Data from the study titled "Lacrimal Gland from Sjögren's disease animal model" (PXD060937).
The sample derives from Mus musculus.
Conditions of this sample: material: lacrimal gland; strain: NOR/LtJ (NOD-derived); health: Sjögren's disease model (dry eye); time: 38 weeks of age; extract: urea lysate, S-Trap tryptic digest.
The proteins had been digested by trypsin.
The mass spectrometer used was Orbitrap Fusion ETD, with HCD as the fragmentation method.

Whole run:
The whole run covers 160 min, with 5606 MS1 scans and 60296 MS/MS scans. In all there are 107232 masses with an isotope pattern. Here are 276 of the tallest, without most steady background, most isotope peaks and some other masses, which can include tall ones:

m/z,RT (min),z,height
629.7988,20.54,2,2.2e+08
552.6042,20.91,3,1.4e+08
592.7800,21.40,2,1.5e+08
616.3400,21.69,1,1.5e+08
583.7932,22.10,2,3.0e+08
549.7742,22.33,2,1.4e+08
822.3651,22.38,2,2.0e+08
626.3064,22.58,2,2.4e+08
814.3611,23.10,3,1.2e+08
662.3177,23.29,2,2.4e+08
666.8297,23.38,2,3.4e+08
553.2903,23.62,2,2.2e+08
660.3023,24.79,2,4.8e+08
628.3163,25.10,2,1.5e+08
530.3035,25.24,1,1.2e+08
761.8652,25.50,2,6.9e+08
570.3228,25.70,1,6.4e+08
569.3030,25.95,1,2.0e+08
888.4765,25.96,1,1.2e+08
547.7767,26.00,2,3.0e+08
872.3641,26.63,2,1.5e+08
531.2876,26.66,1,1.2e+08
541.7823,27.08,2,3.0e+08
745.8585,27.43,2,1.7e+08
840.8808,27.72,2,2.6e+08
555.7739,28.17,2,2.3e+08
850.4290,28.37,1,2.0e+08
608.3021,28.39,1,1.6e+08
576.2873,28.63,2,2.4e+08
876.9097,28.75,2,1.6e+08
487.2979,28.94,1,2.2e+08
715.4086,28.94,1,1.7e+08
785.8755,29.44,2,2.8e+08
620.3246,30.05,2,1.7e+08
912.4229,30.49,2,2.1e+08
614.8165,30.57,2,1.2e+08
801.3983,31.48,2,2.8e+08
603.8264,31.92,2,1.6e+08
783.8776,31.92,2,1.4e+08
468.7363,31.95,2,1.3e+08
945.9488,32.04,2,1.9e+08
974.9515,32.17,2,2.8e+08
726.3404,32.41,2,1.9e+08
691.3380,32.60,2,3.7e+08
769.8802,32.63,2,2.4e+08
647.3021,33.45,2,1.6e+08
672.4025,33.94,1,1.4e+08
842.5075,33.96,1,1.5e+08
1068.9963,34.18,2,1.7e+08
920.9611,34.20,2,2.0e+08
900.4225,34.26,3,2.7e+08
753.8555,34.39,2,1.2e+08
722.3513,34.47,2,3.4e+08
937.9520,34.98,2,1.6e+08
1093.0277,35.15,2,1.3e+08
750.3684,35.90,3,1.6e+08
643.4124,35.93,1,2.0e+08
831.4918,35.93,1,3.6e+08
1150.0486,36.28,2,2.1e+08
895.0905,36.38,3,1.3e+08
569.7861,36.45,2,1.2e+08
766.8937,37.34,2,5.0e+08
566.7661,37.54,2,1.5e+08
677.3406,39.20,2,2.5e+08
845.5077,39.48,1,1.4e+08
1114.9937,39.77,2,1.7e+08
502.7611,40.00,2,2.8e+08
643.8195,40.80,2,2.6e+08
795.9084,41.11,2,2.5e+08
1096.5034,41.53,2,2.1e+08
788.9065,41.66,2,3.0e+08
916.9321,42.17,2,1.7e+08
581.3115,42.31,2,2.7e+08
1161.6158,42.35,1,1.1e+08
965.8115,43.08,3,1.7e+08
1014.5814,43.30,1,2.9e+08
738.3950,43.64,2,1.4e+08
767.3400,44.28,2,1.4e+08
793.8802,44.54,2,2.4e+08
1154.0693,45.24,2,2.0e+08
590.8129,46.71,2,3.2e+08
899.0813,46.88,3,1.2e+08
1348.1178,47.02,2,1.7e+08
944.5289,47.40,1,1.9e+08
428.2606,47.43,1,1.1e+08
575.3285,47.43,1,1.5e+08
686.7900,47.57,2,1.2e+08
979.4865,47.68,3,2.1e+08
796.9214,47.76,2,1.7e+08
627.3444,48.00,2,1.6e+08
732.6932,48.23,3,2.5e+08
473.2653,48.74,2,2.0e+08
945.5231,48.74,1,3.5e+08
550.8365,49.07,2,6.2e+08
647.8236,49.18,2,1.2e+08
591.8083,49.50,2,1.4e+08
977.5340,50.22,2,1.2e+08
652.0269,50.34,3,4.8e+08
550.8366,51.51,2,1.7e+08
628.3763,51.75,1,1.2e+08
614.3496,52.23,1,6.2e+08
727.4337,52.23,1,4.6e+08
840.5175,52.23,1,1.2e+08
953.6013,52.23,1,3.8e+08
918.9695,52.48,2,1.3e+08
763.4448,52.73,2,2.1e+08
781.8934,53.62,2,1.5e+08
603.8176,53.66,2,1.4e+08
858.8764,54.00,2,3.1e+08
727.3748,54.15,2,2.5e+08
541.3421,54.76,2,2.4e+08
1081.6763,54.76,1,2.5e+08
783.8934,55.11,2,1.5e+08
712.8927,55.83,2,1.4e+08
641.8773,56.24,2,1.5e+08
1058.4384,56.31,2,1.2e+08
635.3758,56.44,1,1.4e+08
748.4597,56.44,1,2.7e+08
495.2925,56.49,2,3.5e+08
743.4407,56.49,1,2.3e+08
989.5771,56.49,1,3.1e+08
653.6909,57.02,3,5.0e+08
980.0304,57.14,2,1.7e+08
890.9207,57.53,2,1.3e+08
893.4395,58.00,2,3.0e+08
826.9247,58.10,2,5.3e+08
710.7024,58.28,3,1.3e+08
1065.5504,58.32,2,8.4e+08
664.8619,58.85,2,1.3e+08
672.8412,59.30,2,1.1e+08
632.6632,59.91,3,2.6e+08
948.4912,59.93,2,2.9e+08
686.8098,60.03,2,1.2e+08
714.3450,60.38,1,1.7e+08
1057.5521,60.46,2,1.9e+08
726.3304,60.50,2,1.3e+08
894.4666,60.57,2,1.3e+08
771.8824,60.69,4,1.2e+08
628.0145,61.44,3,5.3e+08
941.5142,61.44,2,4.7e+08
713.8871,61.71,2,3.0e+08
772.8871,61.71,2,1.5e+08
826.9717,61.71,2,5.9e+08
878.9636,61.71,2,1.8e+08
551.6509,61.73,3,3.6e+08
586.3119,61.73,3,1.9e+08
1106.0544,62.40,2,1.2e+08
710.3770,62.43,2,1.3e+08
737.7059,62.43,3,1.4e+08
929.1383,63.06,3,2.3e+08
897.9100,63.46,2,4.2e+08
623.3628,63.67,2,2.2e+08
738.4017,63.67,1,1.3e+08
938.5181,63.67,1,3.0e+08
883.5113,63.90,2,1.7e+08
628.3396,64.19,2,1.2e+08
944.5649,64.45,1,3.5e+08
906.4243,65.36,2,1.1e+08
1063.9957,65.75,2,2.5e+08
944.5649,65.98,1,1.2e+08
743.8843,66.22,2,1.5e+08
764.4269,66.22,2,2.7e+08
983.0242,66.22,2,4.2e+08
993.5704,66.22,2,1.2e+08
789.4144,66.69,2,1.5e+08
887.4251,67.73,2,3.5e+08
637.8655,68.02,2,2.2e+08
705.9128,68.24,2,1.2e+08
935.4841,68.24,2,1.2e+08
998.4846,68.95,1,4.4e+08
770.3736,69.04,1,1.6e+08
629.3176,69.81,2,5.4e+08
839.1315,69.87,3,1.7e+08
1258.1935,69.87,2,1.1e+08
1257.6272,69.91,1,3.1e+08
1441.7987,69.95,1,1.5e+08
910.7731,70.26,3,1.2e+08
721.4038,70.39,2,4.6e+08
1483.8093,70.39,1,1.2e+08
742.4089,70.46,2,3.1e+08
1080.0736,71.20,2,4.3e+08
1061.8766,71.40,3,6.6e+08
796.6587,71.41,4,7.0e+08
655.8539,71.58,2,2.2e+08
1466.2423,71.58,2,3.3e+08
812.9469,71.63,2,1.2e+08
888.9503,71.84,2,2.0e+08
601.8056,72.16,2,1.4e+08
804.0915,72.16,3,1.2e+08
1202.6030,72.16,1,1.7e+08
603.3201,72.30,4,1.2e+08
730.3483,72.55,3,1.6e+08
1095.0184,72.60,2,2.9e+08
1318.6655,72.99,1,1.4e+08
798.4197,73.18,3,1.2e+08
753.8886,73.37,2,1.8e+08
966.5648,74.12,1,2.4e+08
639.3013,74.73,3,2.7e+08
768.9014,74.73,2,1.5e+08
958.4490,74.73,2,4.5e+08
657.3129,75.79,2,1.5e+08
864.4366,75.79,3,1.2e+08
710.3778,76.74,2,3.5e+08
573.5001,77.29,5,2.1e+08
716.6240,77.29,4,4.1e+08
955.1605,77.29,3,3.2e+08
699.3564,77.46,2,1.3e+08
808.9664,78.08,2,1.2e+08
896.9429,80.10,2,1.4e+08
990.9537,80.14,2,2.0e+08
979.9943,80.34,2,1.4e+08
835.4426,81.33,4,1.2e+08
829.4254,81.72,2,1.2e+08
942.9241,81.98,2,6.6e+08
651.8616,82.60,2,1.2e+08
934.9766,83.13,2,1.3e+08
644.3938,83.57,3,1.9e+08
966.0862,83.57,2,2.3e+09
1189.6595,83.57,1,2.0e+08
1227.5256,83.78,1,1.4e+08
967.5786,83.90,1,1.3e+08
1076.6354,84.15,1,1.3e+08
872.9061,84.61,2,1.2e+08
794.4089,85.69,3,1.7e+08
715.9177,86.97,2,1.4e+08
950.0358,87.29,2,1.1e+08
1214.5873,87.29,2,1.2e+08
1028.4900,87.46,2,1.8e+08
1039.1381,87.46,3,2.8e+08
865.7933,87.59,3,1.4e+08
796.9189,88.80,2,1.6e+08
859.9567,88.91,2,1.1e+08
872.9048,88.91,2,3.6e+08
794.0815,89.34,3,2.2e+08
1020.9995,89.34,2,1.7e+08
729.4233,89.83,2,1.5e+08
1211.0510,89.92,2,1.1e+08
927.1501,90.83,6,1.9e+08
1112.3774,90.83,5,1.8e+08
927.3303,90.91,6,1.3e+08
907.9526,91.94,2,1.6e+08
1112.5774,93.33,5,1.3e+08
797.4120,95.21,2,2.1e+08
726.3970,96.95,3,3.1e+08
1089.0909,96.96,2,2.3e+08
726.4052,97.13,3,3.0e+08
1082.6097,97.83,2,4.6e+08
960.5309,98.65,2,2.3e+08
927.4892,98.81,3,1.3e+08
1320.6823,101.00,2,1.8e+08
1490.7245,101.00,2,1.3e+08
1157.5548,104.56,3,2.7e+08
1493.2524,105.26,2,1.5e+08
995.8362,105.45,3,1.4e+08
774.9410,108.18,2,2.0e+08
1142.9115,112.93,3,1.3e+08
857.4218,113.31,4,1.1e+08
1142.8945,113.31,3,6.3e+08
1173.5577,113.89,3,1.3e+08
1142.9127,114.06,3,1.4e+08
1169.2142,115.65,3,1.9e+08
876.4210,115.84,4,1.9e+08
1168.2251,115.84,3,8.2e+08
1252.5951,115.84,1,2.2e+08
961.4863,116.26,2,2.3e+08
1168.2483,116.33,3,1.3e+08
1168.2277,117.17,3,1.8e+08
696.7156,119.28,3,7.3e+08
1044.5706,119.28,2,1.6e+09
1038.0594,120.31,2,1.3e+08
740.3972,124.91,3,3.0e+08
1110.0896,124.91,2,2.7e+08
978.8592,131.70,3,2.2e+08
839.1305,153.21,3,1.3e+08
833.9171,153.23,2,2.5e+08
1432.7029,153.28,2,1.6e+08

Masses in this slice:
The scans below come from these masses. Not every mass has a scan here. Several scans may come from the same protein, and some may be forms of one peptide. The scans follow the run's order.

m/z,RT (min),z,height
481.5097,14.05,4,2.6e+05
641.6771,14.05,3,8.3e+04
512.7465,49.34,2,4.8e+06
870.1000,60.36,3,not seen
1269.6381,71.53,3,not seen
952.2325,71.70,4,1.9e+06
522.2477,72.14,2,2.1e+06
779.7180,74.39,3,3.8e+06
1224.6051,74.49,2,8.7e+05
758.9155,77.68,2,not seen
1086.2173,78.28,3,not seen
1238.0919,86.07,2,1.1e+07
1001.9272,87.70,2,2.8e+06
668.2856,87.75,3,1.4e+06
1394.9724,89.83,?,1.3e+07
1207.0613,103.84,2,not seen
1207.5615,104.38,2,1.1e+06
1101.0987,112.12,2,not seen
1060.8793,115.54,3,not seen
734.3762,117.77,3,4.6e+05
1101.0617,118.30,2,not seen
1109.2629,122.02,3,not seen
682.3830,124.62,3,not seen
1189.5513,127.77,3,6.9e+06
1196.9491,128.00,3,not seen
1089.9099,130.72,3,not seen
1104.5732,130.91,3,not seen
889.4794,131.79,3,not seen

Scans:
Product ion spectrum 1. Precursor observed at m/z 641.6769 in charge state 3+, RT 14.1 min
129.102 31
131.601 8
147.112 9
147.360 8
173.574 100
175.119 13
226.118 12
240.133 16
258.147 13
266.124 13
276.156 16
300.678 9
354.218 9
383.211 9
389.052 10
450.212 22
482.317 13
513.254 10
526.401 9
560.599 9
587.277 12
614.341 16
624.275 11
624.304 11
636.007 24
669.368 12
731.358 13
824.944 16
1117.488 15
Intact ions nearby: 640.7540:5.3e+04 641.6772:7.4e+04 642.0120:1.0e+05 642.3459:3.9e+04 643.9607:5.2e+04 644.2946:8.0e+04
First choice: KPQKPVKEEQSGPVDEK (prob. 90%)
Protein: Vacuolar protein sorting-associated protein 4B (Vps4b, P46467)
Fragment ions: {"129.102": "y1-H2O", "636.007": "prec-NH3³⁺", "276.156": "y2", "1117.488": "y10", "258.147": "y2-H2O", "482.317": "b4", "731.358": "y7", "147.112": "y1", "354.218": "b3"}

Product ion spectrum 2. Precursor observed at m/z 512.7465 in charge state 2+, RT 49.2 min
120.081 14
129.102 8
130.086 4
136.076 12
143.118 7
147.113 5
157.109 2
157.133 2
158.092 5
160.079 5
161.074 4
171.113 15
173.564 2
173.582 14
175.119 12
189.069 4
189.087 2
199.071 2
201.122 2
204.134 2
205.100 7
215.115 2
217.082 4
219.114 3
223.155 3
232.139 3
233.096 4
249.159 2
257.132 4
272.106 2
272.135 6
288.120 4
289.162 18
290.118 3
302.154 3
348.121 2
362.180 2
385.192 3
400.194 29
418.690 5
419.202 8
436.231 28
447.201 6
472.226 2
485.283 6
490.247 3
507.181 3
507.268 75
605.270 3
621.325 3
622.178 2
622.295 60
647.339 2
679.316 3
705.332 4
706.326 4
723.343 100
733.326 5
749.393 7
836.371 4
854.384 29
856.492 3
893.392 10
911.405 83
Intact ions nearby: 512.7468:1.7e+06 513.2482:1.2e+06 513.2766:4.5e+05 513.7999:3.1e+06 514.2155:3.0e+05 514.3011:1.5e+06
First choice: LGMTDAFGGR (prob. 99%)
Protein: Serpin B6 (Serpinb6, Q60854)
Fragment ions: {"723.343": "y7", "911.405": "y9", "507.268": "y5", "622.295": "y6", "854.384": "y8", "436.231": "y4", "289.162": "y3", "171.113": "b2", "120.081": "immonium F", "175.119": "y1", "893.392": "y9-H2O", "419.202": "y4-NH3", "205.100": "MT-CO internal", "143.118": "a2", "272.135": "y3-NH3", "447.201": "y9-H2O²⁺", "418.690": "y8-H2O²⁺", "158.092": "y1-NH3", "233.096": "MT internal", "217.082": "TD internal", "705.332": "y7-H2O", "288.120": "TDA internal", "836.371": "y8-H2O", "189.069": "GM internal", "161.074": "GM-CO internal", "605.270": "y6-NH3", "302.154": "b3", "385.192": "b4-H2O", "290.118": "GMT internal", "219.114": "AF internal", "232.139": "y2", "490.247": "y5-NH3", "272.106": "GMT-H2O internal", "189.087": "TD-CO internal", "215.115": "y2-NH3", "199.071": "TD-H2O internal", "348.121": "MTD internal", "157.109": "y1-H2O"}

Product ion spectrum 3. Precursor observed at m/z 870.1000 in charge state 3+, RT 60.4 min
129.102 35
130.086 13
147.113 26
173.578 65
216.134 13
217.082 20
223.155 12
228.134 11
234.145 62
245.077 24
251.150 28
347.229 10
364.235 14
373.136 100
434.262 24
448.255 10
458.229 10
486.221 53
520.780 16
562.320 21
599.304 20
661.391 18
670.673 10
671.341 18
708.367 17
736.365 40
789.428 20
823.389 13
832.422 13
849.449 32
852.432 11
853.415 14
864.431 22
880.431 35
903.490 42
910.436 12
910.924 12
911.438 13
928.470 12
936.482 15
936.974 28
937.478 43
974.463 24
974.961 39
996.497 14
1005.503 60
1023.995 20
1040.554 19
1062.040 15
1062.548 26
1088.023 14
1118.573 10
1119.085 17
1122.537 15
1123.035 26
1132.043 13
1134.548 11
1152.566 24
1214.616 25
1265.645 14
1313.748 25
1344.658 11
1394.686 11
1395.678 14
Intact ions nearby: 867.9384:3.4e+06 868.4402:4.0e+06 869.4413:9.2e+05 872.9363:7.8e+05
First choice: DEQLLHLSSELESSHNQVQSISK (prob. 99%)
Protein: Golgb1 protein (Golgb1, B2RWW2)
Fragment ions: {"373.136": "b3", "234.145": "y2", "1005.503": "y18²⁺", "486.221": "b4", "937.478": "y17²⁺+i", "903.490": "y8", "736.365": "b6", "974.961": "b17²⁺+i", "129.102": "y1-H2O", "880.431": "y16²⁺", "849.449": "b7", "251.150": "LH internal", "936.974": "y17²⁺", "147.113": "y1", "1123.035": "b20-NH3²⁺", "1062.548": "y19²⁺+i", "1214.616": "y11", "1152.566": "b10", "974.463": "b17²⁺", "434.262": "y4", "245.077": "b2", "864.431": "prec-NH3³⁺", "562.320": "y5", "599.304": "b5", "1023.995": "b18²⁺", "217.082": "a2", "1040.554": "y9", "661.391": "y6", "708.367": "a6", "520.780": "y9²⁺", "1122.537": "b20-H2O²⁺", "936.482": "b8", "1062.040": "y19²⁺", "853.415": "b15²⁺", "1088.023": "b19²⁺", "364.235": "LLH internal", "1395.678": "b12+i", "996.497": "y18-H2O²⁺", "1265.645": "b11", "130.086": "y1-NH3", "832.422": "b7-NH3", "216.134": "y2-H2O", "928.470": "y17-NH3²⁺", "223.155": "LH-CO internal", "910.436": "b16²⁺", "1394.686": "b12", "1134.548": "b10-H2O", "228.134": "QV internal", "347.229": "y3", "458.229": "a4", "1118.573": "y20²⁺"}

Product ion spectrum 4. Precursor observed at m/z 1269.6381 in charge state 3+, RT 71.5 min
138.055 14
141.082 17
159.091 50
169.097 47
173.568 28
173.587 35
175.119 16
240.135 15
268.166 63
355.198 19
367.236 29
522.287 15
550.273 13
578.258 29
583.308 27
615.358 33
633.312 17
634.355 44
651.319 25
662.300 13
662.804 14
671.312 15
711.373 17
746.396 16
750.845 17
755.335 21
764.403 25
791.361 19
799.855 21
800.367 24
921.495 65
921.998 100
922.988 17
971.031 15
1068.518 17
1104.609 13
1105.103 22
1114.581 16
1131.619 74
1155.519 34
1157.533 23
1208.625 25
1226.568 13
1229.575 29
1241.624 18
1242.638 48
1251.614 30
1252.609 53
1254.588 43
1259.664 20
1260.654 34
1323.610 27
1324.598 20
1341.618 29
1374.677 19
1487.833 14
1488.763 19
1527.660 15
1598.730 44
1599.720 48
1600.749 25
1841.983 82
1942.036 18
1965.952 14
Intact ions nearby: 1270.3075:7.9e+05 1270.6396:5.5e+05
First choice: INNAHTIGC[Methylthio]NAVSWAPAVVPGSLIDQPSGQKPNYIK via the M+1 peak (prob. 80%); alternatively another sequence or form (prob. 20%)
Protein: Protein SEC13 homolog (Sec13, Q9D1M0), if the peptide is right
Fragment ions: {"921.998": "y17²⁺+i", "1841.983": "y17", "1131.619": "y10", "921.495": "y17²⁺", "268.166": "PAV internal", "159.091": "immonium W", "1599.720": "b15+i", "1242.638": "y11-NH3", "169.097": "AP internal", "1598.730": "b15", "634.355": "y5", "1254.588": "b12", "1155.519": "b11", "1341.618": "b13", "367.236": "PAVV internal", "578.258": "b11²⁺", "583.308": "PGSLID internal", "1323.610": "b13-H2O", "651.319": "b6", "764.403": "b7", "1105.103": "y21²⁺+i", "755.335": "b14-H2O²⁺", "799.855": "b15²⁺", "1324.598": "b13-NH3", "1259.664": "y11", "791.361": "b15-NH3²⁺", "1374.677": "y12", "355.198": "PGSL internal", "633.312": "b6-H2O", "746.396": "b7-H2O", "1114.581": "y10-NH3", "971.031": "y18²⁺", "671.312": "b13²⁺", "1527.660": "b14", "240.135": "APA internal", "662.804": "b13-NH3²⁺", "1104.609": "y21²⁺", "662.300": "b13-H2O²⁺", "550.273": "b5"}

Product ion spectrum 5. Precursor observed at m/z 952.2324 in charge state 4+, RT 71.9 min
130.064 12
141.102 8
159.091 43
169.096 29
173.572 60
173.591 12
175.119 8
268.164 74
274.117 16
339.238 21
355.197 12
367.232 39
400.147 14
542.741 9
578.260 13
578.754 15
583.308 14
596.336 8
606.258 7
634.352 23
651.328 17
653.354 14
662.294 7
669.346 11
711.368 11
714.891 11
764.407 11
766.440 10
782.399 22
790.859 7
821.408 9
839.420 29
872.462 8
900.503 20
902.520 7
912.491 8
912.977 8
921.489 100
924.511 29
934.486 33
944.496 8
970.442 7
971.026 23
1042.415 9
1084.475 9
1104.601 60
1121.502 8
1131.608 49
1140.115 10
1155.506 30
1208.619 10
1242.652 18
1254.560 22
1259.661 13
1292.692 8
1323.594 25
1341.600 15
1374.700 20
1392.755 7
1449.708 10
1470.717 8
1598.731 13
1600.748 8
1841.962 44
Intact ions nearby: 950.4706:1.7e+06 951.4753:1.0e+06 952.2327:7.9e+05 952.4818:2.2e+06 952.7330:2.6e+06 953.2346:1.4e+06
First choice: INNAHTIGC[Methylthio]NAVSWAPAVVPGSLIDQPSGQKPNYIK (prob. 90%)
Protein: Protein SEC13 homolog (Sec13, Q9D1M0)
Fragment ions: {"921.489": "y17²⁺", "268.164": "PAV internal", "1104.601": "y21²⁺", "1131.608": "y10", "1841.962": "y17", "159.091": "immonium W", "367.232": "PAVV internal", "1155.506": "b11", "169.096": "AP internal", "1323.594": "b13-H2O", "971.026": "y18²⁺", "634.352": "y5", "1254.560": "b12", "1374.700": "y12", "1242.652": "y11-NH3", "651.328": "b6", "274.117": "SW internal", "1341.600": "b13", "583.308": "PGSLID internal", "1598.731": "b15", "578.260": "b11²⁺", "1259.661": "y11", "355.197": "PGSL internal", "764.407": "b7", "1449.708": "b29-H2O²⁺", "1140.115": "y22²⁺", "1084.475": "b10", "542.741": "b10²⁺", "141.102": "AP-CO internal", "912.491": "y17-H2O²⁺", "912.977": "y17-NH3²⁺", "970.442": "b9", "662.294": "b13-H2O²⁺", "790.859": "b15-H2O²⁺"}

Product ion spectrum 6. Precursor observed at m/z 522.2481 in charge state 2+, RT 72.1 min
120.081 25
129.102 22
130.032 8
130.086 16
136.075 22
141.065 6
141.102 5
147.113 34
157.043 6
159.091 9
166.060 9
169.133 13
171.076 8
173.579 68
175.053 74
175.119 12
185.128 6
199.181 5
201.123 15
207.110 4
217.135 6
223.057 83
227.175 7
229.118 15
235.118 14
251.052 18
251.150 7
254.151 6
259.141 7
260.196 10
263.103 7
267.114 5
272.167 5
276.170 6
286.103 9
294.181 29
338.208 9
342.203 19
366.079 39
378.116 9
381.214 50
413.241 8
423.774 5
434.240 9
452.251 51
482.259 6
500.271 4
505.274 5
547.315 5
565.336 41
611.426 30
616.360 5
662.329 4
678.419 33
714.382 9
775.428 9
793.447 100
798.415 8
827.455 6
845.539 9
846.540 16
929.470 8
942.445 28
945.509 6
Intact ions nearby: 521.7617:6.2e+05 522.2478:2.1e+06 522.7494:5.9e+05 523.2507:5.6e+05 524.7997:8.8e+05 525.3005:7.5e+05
First choice: TC[Methylthio]DLLASFK (prob. 99%)
Protein: Serpin B6 (Serpinb6, Q60854)
Fragment ions: {"793.447": "y7", "223.057": "a2", "452.251": "y4", "381.214": "y3", "565.336": "y5", "366.079": "b3", "147.113": "y1", "678.419": "y6", "294.181": "y2", "942.445": "y8", "120.081": "immonium F", "129.102": "y1-H2O", "342.203": "DLL internal", "251.052": "b2", "130.086": "y1-NH3", "201.123": "DL-CO internal", "229.118": "DL internal", "434.240": "y4-H2O", "378.116": "C[Methylthio]DL internal", "413.241": "DLLA internal", "227.175": "LL internal", "276.170": "y2-H2O", "185.128": "LA internal", "199.181": "LL-CO internal"}

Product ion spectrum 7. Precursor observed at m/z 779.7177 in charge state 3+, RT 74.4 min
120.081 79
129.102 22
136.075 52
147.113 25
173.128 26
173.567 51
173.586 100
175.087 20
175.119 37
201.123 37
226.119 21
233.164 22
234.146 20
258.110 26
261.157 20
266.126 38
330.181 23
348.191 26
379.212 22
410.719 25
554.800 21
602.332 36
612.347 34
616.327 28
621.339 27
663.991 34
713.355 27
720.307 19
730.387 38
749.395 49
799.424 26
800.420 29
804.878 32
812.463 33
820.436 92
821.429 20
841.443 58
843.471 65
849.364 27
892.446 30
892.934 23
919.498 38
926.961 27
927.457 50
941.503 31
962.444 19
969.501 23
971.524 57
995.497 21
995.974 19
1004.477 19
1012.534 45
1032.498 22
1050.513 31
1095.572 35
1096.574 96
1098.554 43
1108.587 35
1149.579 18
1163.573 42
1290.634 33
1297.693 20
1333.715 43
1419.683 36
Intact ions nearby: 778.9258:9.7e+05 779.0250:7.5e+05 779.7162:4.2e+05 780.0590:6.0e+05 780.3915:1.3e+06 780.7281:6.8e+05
First choice: LSFHNLQEEMHQLQGQLER (prob. 99%)
Protein: Golgb1 protein (Golgb1, B2RWW2)
Fragment ions: {"120.081": "immonium F", "843.471": "y7", "971.524": "y8", "927.457": "y15²⁺+i", "730.387": "y6", "201.123": "b2", "175.119": "y1", "602.332": "y5", "1108.587": "y9", "663.991": "y16³⁺", "804.878": "y13-NH3²⁺", "926.961": "y15²⁺", "713.355": "y6-NH3", "348.191": "b3", "173.128": "a2", "330.181": "b3-H2O", "379.212": "HQL internal", "995.497": "y16²⁺", "554.800": "y9²⁺"}

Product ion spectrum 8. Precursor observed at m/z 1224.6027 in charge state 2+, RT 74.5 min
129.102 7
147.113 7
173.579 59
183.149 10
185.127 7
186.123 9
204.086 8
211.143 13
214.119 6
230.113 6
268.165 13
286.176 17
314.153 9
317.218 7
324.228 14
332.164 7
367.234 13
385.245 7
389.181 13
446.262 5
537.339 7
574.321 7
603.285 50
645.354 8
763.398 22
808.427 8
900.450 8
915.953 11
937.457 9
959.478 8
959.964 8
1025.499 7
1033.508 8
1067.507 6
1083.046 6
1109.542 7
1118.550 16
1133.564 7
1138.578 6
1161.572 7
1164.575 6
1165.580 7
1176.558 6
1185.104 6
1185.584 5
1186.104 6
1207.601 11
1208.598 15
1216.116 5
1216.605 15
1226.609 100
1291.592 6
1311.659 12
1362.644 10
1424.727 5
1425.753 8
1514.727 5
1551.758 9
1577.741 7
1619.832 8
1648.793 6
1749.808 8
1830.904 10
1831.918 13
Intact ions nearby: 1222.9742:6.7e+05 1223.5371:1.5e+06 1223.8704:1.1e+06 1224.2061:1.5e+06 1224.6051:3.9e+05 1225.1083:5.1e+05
First choice: NVPILYTASQAC[Methylthio]LQHPDVAAYK (prob. 60%); alternatively another sequence or form (prob. 40%)
Protein: Catenin alpha-1 (Ctnna1, P26231), if the peptide is right
Fragment ions: {"763.398": "y7", "186.123": "a2", "900.450": "y8", "147.113": "y1", "1025.499": "b19-H2O²⁺", "129.102": "y1-H2O", "1109.542": "y20-NH3²⁺", "537.339": "b5", "214.119": "b2"}
Further peaks fit a co-eluting peptide: AITVFSPDGHLFQVEYAQEAVK [z=2] - b2 185.127, b3 286.176, y3 317.218, b4 385.245, y4 446.262, y5 574.321, y6 645.354, y8 937.457, y11 1311.659, y16 1830.904

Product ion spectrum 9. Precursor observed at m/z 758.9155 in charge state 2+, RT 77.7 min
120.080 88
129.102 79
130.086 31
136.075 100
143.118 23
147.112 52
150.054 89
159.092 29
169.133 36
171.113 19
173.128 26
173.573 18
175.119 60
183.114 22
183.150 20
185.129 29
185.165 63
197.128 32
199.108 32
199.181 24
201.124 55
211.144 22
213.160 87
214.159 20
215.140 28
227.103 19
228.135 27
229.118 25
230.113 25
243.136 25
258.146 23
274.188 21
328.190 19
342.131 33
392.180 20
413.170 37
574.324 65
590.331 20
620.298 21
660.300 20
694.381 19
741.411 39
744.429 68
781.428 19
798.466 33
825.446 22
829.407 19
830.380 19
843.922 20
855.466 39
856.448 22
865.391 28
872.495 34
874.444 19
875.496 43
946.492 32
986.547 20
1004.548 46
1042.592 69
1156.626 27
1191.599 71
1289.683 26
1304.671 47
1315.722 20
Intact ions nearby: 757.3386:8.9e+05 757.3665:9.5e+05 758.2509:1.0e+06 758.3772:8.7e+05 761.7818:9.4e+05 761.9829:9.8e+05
First choice: VLLC[Methylthio]GLQGLGAEVAK (prob. 99%)
Protein: Ubiquitin-like modifier-activating enzyme 7 (Uba7, Q9DBK7)
Fragment ions: {"213.160": "b2", "129.102": "y1-H2O", "1191.599": "y12", "1042.592": "y11", "744.429": "y8", "574.324": "y6", "185.165": "a2", "201.124": "y2-NH3", "147.112": "y1", "1304.671": "y13", "855.466": "y9-NH3", "872.495": "y9", "130.086": "y1-NH3", "228.135": "GLG internal"}

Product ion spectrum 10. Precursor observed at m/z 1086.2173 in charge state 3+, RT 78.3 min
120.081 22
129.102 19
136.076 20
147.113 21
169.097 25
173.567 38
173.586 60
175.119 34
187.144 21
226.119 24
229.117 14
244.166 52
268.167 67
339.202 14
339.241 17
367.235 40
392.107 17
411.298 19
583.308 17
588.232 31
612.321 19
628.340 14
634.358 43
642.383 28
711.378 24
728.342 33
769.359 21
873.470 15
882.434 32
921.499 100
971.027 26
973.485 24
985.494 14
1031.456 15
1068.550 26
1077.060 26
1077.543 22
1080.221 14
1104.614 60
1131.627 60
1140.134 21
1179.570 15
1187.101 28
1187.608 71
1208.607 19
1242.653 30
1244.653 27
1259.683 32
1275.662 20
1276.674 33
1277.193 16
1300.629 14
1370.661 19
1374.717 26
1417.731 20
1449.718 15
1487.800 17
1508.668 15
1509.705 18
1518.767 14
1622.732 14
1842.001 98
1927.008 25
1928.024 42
Relative to scan 5, this peptide measures about 549.27 Da lighter. Recurring here: that scan's y10, y11, y12, y17, y17²⁺, y18²⁺, y21²⁺ and y22²⁺.
First choice: TIGC[Methylthio]NAVSWAPAVVPGSLIDQPSGQKPNYIK (prob. 90%)
Protein: Protein SEC13 homolog (Sec13, Q9D1M0)
Fragment ions: {"921.499": "y17²⁺", "1842.001": "y17", "268.167": "PAV internal", "1104.614": "y21²⁺", "1131.627": "y10", "244.166": "a3", "634.358": "y5", "367.235": "PAVV internal", "1276.674": "y24²⁺", "1259.683": "y11", "588.232": "b6-H2O", "1242.653": "y11-NH3", "971.027": "y18²⁺", "1374.717": "y12", "169.097": "AP internal", "226.119": "QP internal", "1140.134": "y22²⁺", "147.113": "y1", "187.144": "a2", "136.076": "immonium Y", "1417.731": "b28²⁺", "129.102": "y1-H2O", "392.107": "GC[Methylthio]NA internal", "1487.800": "y13", "1031.456": "b10-H2O", "1080.221": "prec-H2O³⁺", "339.202": "APAV internal"}

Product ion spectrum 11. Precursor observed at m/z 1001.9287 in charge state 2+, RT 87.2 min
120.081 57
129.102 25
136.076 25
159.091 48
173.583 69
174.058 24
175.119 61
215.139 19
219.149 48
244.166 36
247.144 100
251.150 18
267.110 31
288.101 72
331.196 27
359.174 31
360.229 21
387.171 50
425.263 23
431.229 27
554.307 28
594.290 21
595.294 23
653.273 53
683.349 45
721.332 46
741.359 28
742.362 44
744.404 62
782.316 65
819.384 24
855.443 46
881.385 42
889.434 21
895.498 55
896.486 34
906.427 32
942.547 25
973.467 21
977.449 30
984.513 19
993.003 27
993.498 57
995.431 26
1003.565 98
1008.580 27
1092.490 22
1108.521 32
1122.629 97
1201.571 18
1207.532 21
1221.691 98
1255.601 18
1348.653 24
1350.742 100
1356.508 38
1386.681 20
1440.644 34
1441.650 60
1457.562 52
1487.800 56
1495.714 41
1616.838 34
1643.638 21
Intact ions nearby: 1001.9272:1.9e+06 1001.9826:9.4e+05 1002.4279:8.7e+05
First choice: VFIWTC[Methylthio]DDASGNMWSPK (prob. 99%)
Protein: Protein SEC13 homolog (Sec13, Q9D1M0)
Fragment ions: {"247.144": "b2", "120.081": "immonium F", "1457.562": "y13", "219.149": "a2", "159.091": "immonium W", "1356.508": "y12", "244.166": "y2", "906.427": "y8", "977.449": "y9", "331.196": "y3", "129.102": "y1-H2O", "819.384": "y7", "1092.490": "y10", "1643.638": "y14", "360.229": "b3"}

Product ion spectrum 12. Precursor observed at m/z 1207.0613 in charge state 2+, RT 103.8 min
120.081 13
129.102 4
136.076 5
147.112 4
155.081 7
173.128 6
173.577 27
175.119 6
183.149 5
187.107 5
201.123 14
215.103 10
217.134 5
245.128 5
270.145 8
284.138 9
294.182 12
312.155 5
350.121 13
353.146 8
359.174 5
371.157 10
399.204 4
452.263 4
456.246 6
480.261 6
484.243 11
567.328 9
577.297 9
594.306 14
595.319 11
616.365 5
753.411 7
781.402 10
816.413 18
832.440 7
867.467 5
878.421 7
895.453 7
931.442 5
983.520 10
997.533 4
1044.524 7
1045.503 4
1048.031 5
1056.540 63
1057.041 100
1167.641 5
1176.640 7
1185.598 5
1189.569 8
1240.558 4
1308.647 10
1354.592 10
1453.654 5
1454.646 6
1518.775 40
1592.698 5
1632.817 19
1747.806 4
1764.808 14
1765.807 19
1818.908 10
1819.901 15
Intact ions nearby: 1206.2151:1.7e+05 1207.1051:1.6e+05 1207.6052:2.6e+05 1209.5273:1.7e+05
First choice: DVSSLFPDVVNC[Methylthio]MQTDNLELK (prob. 90%)
Protein: AP-2 complex subunit beta (Ap2b1, Q9DBG3)
Fragment ions: {"1765.807": "y15+i", "1764.808": "y15", "120.081": "immonium F", "484.243": "b5-H2O", "1354.592": "y11", "215.103": "b2", "371.157": "b4-H2O", "832.440": "y7", "1454.646": "y12+i", "1453.654": "y12", "187.107": "a2", "616.365": "y5", "147.112": "y1", "129.102": "y1-H2O", "1240.558": "y10"}
Further peaks fit a co-eluting peptide: GPFPPVWNPITYLDNNNLWR [z=2] - b2 155.081, y1 175.119, b4 399.204, b7 781.402, y6 816.413, b8 895.453, y7 931.442, y8 1044.524, y12 1518.775, y13 1632.817, y14 1818.908

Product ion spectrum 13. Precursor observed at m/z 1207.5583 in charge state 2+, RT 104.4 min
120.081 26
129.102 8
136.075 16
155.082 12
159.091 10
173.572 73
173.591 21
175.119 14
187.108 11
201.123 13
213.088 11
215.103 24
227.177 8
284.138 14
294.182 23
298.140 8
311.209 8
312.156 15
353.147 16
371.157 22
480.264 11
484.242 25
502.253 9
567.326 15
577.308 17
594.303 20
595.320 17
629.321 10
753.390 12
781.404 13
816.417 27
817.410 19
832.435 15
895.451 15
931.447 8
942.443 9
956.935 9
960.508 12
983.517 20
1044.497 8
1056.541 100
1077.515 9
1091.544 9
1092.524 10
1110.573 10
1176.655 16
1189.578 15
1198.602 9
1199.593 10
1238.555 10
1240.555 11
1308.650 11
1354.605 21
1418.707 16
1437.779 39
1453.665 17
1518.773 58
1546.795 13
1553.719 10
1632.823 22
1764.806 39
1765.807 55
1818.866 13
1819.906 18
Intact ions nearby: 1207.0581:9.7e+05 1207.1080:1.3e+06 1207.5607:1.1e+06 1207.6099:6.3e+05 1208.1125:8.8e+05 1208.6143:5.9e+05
First choice: DVSSLFPDVVNC[Methylthio]MQTDNLELK via the M+1 peak (prob. 90%)
Protein: AP-2 complex subunit beta (Ap2b1, Q9DBG3)
Fragment ions: {"1765.807": "y15+i", "1764.806": "y15", "120.081": "immonium F", "484.242": "b5-H2O", "215.103": "b2", "371.157": "b4-H2O", "1354.605": "y11", "1453.665": "y12", "312.156": "PDV internal", "832.435": "y7", "960.508": "y8", "187.108": "a2", "1240.555": "y10", "942.443": "b9-H2O", "502.253": "b5", "1091.544": "y9", "129.102": "y1-H2O"}

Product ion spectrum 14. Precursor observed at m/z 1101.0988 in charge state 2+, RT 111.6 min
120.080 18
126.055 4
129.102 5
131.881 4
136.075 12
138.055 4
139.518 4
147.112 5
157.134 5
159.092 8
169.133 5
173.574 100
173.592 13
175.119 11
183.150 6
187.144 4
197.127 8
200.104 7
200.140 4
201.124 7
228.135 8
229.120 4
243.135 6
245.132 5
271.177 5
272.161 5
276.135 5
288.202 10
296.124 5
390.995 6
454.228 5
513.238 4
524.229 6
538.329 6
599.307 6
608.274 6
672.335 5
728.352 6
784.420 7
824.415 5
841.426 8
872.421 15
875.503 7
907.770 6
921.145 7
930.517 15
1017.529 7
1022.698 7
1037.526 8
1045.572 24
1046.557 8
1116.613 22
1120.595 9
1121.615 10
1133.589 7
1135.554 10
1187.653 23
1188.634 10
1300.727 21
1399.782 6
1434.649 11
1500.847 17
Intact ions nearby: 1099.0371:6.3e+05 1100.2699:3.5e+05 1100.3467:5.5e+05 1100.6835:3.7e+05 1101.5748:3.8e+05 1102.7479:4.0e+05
First choice: AQMALWTVLAAPLLMSTDLR (prob. 90%)
Protein: Alpha-N-acetylgalactosaminidase (Naga, Q9QWR8)
Fragment ions: {"1045.572": "y9", "1187.653": "y11", "1116.613": "y10", "1300.727": "y12", "1500.847": "y14", "930.517": "y8-H2O", "175.119": "y1", "288.202": "y2", "159.092": "immonium W", "200.104": "b2", "1399.782": "y13", "271.177": "y2-NH3"}

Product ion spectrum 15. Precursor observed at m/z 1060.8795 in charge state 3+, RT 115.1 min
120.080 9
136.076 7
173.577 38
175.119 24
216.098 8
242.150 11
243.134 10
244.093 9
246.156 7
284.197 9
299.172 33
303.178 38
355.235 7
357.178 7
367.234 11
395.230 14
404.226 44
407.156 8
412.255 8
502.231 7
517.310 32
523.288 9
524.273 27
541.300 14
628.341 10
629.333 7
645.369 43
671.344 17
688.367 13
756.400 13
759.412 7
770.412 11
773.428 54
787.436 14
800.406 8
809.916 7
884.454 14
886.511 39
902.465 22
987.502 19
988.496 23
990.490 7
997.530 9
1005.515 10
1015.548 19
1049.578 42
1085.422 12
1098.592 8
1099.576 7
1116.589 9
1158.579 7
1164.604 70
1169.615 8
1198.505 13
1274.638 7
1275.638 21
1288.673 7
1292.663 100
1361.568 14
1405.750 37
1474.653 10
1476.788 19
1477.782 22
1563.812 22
First choice: QGLLEFVDITATNNTSAIQDYLQQLTGAR (prob. 99%)
Protein: Glutaredoxin-1 (Glrx, Q9QUH0)
Fragment ions: {"1292.663": "y11", "1164.604": "y10", "773.428": "y7", "404.226": "y4", "645.369": "y6", "1049.578": "y9", "886.511": "y8", "303.178": "y3", "1405.750": "y12", "299.172": "b3", "517.310": "y5", "524.273": "b5-NH3", "175.119": "y1", "988.496": "y18-H2O²⁺", "1477.782": "y13+i", "902.465": "b8", "1563.812": "y14", "1275.638": "y11-NH3", "1015.548": "b9", "1476.788": "y13", "671.344": "b6-NH3", "395.230": "b4-NH3", "884.454": "b8-H2O", "541.300": "b5", "787.436": "b7", "756.400": "y7-NH3", "688.367": "b6", "242.150": "IQ internal", "770.412": "b7-NH3", "628.341": "y6-NH3", "243.134": "LE internal", "244.093": "QD internal", "284.197": "GLL internal", "1116.589": "b10", "523.288": "b5-H2O", "997.530": "b9-H2O", "120.080": "immonium F", "1169.615": "b11-H2O", "412.255": "b4", "216.098": "TN internal", "1098.592": "b10-H2O", "407.156": "QDY internal", "357.178": "IQD internal", "246.156": "y2", "1099.576": "b10-NH3", "136.076": "immonium Y", "1274.638": "y11-H2O", "1288.673": "b12"}

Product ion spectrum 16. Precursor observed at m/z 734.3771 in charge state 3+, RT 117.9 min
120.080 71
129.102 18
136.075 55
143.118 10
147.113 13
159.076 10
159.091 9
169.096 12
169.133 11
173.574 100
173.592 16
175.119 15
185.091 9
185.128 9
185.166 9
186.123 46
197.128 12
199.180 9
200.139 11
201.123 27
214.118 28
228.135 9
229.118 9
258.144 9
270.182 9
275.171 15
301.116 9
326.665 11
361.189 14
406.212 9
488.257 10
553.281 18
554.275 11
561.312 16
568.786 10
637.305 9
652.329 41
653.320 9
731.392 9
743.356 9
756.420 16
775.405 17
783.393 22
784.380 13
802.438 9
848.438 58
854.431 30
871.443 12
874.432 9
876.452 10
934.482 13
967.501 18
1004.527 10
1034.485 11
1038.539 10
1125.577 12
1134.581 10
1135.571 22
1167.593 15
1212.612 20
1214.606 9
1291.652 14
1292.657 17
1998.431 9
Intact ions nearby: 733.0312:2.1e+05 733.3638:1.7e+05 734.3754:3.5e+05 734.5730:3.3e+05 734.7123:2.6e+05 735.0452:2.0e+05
First choice: NVFLSPMSISSALAMVFMGAK (prob. 99%)
Protein: Serpin B6 (Serpinb6, Q60854)
Fragment ions: {"120.080": "immonium F", "186.123": "a2", "854.431": "y8", "214.118": "b2", "201.123": "y2-NH3", "783.393": "y7", "1212.612": "y12", "967.501": "y9", "553.281": "y5", "129.102": "y1-H2O", "561.312": "b5", "275.171": "y3", "361.189": "b3", "147.113": "y1", "1125.577": "y11", "200.139": "y2-H2O", "1038.539": "y10", "258.144": "y3-NH3", "406.212": "y4"}

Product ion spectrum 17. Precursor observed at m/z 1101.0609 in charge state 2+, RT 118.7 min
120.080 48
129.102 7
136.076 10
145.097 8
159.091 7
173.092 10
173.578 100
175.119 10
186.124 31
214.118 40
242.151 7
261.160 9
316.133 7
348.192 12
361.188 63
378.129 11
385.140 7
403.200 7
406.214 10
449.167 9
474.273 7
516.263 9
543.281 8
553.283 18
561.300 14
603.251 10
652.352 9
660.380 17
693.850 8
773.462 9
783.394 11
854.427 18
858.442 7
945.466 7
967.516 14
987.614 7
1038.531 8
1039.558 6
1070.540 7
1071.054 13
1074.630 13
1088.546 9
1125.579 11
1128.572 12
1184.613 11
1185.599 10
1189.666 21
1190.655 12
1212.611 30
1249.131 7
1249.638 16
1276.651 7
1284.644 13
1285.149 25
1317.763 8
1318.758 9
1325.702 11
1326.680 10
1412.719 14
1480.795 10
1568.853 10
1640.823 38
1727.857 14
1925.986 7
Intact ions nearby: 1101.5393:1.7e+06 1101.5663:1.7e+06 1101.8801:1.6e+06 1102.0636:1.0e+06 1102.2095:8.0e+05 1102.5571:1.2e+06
Same neutral mass as scan 16, in a different charge state. Shared peaks include scan 16's y4, y5, y7, y8, y9, y10, y11 and y12.
First choice: NVFLSPMSISSALAMVFMGAK (prob. 99%)
Protein: Serpin B6 (Serpinb6, Q60854)
Fragment ions: {"361.188": "b3", "120.080": "immonium F", "214.118": "b2", "1640.823": "y16", "186.124": "a2", "1212.611": "y12", "553.283": "y5", "854.427": "y8", "967.516": "y9", "1727.857": "y17", "561.300": "b5", "1412.719": "y14", "348.192": "FLS internal", "1125.579": "y11", "1325.702": "y13", "783.394": "y7", "406.214": "y4", "652.352": "y6", "261.160": "FL internal", "1038.531": "y10", "316.133": "SPM internal", "474.273": "b4", "129.102": "y1-H2O"}

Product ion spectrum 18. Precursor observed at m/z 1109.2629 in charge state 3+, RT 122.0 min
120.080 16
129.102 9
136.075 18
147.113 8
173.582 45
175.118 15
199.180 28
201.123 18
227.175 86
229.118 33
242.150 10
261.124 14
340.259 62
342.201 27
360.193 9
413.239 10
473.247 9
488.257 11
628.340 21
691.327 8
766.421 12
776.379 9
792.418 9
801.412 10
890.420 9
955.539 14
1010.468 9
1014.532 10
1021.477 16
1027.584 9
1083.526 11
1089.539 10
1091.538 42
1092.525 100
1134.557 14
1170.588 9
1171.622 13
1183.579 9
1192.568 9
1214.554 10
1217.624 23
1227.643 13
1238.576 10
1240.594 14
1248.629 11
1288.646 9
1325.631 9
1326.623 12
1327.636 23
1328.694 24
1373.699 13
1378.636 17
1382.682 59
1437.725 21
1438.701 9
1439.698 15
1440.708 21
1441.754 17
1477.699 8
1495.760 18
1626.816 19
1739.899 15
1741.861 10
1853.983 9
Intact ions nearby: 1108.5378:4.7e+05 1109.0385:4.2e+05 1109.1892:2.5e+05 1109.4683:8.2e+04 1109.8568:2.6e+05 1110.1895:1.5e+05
First choice: ILLLPYVSSELNMIIMLPDEHVELSTVEK (prob. 90%)
Protein: Serpin B6 (Serpinb6, Q60854)
Fragment ions: {"227.175": "b2", "340.259": "b3", "1382.682": "y12", "199.180": "a2", "342.201": "VEL internal", "1626.816": "y14", "136.075": "immonium Y", "1495.760": "y13", "1739.899": "y15", "1248.629": "y22-H2O²⁺", "360.193": "PYV internal", "129.102": "y1-H2O", "1170.588": "y10", "147.113": "y1"}
Further peaks fit a co-eluting peptide: DLYANTVLSGGTTMYPGIADR [z=2] - y1 175.118, b2 229.118, y6 628.340, b11 1091.538, y12 1238.576, y14 1438.701

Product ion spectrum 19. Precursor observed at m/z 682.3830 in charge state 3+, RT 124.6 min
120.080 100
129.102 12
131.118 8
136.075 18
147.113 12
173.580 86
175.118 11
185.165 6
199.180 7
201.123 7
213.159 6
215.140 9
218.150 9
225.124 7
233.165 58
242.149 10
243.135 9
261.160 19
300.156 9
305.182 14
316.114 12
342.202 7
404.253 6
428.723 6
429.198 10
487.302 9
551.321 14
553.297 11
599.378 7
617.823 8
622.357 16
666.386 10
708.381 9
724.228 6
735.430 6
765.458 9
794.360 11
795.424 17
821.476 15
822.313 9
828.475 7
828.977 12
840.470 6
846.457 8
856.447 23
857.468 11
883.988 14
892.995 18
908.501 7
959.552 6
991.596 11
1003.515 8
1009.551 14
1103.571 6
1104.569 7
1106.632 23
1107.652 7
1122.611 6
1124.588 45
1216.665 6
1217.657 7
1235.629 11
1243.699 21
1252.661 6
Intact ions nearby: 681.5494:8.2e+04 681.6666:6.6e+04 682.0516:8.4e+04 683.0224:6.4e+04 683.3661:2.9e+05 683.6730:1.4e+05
First choice: FLEGELIHDLLTIFVSAK (prob. 99%)
Protein: Eukaryotic translation initiation factor 3 subunit M (Eif3m, Q99JX4)
Fragment ions: {"120.080": "immonium F", "233.165": "a2", "1106.632": "y10", "1243.699": "y11", "261.160": "b2", "892.995": "y16²⁺", "622.357": "y11²⁺", "883.988": "y16-H2O²⁺", "305.182": "y3", "551.321": "y5", "129.102": "y1-H2O", "828.977": "y15²⁺+i", "316.114": "EGE internal", "147.113": "y1", "429.198": "LEGE internal", "765.458": "y7", "487.302": "y9-H2O²⁺", "300.156": "LEG internal", "218.150": "y2", "201.123": "y2-NH3", "828.475": "y15²⁺", "342.202": "DLL internal", "735.430": "y13²⁺", "404.253": "y4"}

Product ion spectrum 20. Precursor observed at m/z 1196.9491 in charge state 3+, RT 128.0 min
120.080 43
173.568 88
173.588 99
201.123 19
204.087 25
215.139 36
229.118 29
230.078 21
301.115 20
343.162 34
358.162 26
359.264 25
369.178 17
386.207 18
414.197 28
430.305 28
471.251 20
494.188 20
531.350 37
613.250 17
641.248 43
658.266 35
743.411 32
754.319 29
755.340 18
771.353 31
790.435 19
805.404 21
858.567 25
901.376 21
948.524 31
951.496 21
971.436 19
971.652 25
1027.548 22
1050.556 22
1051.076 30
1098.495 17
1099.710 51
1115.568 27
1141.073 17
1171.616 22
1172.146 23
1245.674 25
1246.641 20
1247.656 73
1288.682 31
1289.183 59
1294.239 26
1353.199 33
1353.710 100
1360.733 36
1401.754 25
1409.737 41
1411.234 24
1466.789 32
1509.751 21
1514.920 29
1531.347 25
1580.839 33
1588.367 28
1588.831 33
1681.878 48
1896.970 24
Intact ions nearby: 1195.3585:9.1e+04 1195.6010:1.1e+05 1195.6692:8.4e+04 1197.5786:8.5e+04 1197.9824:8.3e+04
First choice: IDNADELLESFLEGFHDESTQVQLTLLTAIVK (prob. 99%)
Protein: AP-2 complex subunit beta (Ap2b1, Q9DBG3)
Fragment ions: {"1353.710": "y24²⁺+i", "1289.183": "y23²⁺+i", "1099.710": "y10", "120.080": "immonium F", "641.248": "b6-NH3", "1409.737": "y25²⁺", "531.350": "y5", "658.266": "b6", "343.162": "b3", "1353.199": "y24²⁺", "1288.682": "y23²⁺", "771.353": "b7", "948.524": "y17²⁺", "1514.920": "y14", "754.319": "b7-NH3", "229.118": "b2", "414.197": "b4", "430.305": "y4", "358.162": "DEL internal", "359.264": "y3", "858.567": "y8", "971.652": "y9", "1050.556": "y19²⁺", "1171.616": "y21²⁺", "301.115": "DNA internal", "201.123": "a2"}

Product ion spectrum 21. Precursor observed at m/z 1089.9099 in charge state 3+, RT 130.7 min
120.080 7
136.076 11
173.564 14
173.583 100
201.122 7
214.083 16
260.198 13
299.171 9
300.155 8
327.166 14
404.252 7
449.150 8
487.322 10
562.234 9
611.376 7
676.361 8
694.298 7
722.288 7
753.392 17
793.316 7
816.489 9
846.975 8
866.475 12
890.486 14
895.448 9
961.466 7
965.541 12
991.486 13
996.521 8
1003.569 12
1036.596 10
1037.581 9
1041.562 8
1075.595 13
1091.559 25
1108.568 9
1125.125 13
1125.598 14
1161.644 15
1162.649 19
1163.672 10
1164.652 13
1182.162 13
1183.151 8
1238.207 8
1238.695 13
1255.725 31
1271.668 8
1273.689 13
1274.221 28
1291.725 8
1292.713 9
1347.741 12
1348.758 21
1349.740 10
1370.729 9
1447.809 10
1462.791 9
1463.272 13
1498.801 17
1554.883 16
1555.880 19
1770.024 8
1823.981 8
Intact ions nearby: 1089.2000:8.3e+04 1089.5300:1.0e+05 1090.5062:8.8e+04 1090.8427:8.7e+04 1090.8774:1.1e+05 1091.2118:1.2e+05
First choice: GSSLC[Methylthio]DIAILVVDIMHGLEPQTIESINILK (prob. 90%)
Protein: Eukaryotic translation initiation factor 5B (Eif5b, Q05D44)
Fragment ions: {"1255.725": "y11", "1555.880": "y14+i", "214.083": "b3-H2O", "1554.883": "y14", "327.166": "b4-H2O", "1075.595": "y19²⁺", "260.198": "y2", "1238.695": "y11-NH3", "1125.125": "y20²⁺", "487.322": "y4", "816.489": "y7", "300.155": "DIA internal", "1238.207": "y22²⁺", "722.288": "b7", "694.298": "a7", "793.316": "b8"}

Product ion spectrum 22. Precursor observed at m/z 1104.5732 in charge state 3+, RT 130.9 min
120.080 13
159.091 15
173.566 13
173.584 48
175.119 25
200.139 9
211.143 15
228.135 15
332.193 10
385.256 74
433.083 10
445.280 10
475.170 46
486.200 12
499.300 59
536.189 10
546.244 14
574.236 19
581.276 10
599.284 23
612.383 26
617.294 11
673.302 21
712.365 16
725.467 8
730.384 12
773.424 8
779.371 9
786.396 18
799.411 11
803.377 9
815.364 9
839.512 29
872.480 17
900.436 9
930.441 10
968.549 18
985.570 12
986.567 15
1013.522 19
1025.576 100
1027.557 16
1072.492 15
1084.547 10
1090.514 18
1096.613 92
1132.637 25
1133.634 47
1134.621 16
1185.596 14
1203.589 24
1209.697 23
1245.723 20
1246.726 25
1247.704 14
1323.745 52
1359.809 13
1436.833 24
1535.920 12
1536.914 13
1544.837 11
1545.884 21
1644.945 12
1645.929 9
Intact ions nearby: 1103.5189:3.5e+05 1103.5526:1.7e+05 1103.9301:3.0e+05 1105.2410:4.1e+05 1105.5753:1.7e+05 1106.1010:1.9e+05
First choice: ITWSELSESGLPLC[Methylthio]DVVINLAGENILNPLR (prob. 99%)
Protein: Epimerase family protein SDR39U1 (Sdr39u1, Q5M8N4)
Fragment ions: {"1025.576": "y9", "1096.613": "y10", "385.256": "y3", "499.300": "y4", "1323.745": "y12", "475.170": "PLC[Methylthio]D internal", "839.512": "y7", "612.383": "y5", "175.119": "y1", "1436.833": "y13", "1203.589": "b11", "1209.697": "y11", "599.284": "b5-H2O", "673.302": "PLC[Methylthio]DVV internal", "574.236": "PLC[Methylthio]DV internal", "1090.514": "b10", "968.549": "y8", "712.365": "b6-H2O", "1072.492": "b10-H2O", "228.135": "IN internal", "159.091": "immonium W", "211.143": "LP internal", "730.384": "b6", "617.294": "b5", "200.139": "IN-CO internal", "725.467": "y6"}

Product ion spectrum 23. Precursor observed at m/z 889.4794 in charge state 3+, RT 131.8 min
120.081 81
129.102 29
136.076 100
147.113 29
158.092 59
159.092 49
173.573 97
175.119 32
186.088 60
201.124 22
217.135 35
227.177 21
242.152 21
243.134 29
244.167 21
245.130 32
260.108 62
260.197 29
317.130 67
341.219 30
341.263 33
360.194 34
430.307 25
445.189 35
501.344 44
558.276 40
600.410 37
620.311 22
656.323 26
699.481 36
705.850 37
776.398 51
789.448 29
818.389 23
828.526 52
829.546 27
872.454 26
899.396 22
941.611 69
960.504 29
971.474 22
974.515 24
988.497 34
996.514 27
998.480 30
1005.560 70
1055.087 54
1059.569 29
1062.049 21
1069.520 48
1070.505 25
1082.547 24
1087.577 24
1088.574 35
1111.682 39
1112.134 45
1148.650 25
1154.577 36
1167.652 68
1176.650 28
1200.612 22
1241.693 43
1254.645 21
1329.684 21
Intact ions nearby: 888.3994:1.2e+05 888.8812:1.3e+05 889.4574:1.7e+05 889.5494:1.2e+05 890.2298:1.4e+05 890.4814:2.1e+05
First choice: NAMQIVGFLDHEAEAVLEVVAAVLK (prob. 99%)
Protein: Unconventional myosin-Ib (Myo1b, P46735)
Fragment ions: {"120.081": "immonium F", "1005.560": "y19²⁺", "941.611": "y9", "317.130": "b3", "186.088": "b2", "158.092": "a2", "1055.087": "y20²⁺", "828.526": "y8", "501.344": "y5", "558.276": "b5", "600.410": "y6", "699.481": "y7", "1154.577": "b22²⁺", "445.189": "b4", "341.219": "QIV internal", "129.102": "y1-H2O", "147.113": "y1", "789.448": "y15²⁺", "260.197": "y2", "430.307": "y4", "974.515": "b9", "242.152": "VAA internal"}

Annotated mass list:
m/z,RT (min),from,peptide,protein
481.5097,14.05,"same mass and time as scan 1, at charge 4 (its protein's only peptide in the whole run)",KPQKPVKEEQSGPVDEK,Vps4b (rests on one peptide)
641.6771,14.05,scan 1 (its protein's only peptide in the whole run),KPQKPVKEEQSGPVDEK,Vps4b (rests on one peptide)
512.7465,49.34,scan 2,LGMTDAFGGR,Serpinb6
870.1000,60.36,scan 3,DEQLLHLSSELESSHNQVQSISK,Golgb1
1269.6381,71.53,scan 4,INNAHTIGC[Methylthio]NAVSWAPAVVPGSLIDQPSGQKPNYIK via the M+1 peak (uncertain),"Sec13, if the peptide is right"
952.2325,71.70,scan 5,INNAHTIGC[Methylthio]NAVSWAPAVVPGSLIDQPSGQKPNYIK,Sec13
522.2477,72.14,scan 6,TC[Methylthio]DLLASFK,Serpinb6
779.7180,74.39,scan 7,LSFHNLQEEMHQLQGQLER,Golgb1
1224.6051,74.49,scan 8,NVPILYTASQAC[Methylthio]LQHPDVAAYK (uncertain),"Ctnna1, if the peptide is right"
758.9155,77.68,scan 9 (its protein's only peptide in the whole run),VLLC[Methylthio]GLQGLGAEVAK,Uba7 (rests on one peptide)
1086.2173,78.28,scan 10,TIGC[Methylthio]NAVSWAPAVVPGSLIDQPSGQKPNYIK,Sec13
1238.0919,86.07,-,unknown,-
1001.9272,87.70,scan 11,VFIWTC[Methylthio]DDASGNMWSPK,Sec13
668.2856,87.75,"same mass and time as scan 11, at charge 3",VFIWTC[Methylthio]DDASGNMWSPK,Sec13
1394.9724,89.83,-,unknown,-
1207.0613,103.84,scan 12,DVSSLFPDVVNC[Methylthio]MQTDNLELK,Ap2b1
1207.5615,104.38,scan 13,DVSSLFPDVVNC[Methylthio]MQTDNLELK via the M+1 peak,Ap2b1
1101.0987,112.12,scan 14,AQMALWTVLAAPLLMSTDLR,Naga
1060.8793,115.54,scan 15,QGLLEFVDITATNNTSAIQDYLQQLTGAR,Glrx
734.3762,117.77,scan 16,NVFLSPMSISSALAMVFMGAK,Serpinb6
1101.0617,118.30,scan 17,NVFLSPMSISSALAMVFMGAK,Serpinb6
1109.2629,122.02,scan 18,ILLLPYVSSELNMIIMLPDEHVELSTVEK,Serpinb6
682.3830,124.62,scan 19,FLEGELIHDLLTIFVSAK,Eif3m
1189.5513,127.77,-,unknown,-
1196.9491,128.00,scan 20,IDNADELLESFLEGFHDESTQVQLTLLTAIVK,Ap2b1
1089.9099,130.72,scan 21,GSSLC[Methylthio]DIAILVVDIMHGLEPQTIESINILK,Eif5b
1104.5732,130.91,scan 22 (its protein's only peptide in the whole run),ITWSELSESGLPLC[Methylthio]DVVINLAGENILNPLR,Sdr39u1 (rests on one peptide)
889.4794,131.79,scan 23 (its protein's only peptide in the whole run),NAMQIVGFLDHEAEAVLEVVAAVLK,Myo1b (rests on one peptide)

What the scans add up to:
- Scans 2, 6, 16, 17 and 18: 4 peptides of Serpin B6 (Serpinb6, Q60854). These scans cover residues 26-46, 101-109, 220-248 and 291-300 of its 378 residues.
- Scans 3 and 7: 2 peptides of Golgb1 protein (Golgb1, B2RWW2). These scans cover residues 341-359 and 2793-2815 of its 3238 residues.
- Scans 5, 10 and 11: 3 peptides of Protein SEC13 homolog (Sec13, Q9D1M0). These scans cover residues 145-180 and 240-256 of its 322 residues. Scan 4 may belong here too.
- Scans 12, 13 and 20: 2 peptides of AP-2 complex subunit beta (Ap2b1, Q9DBG3). These scans cover residues 46-66 and 459-490 of its 937 residues.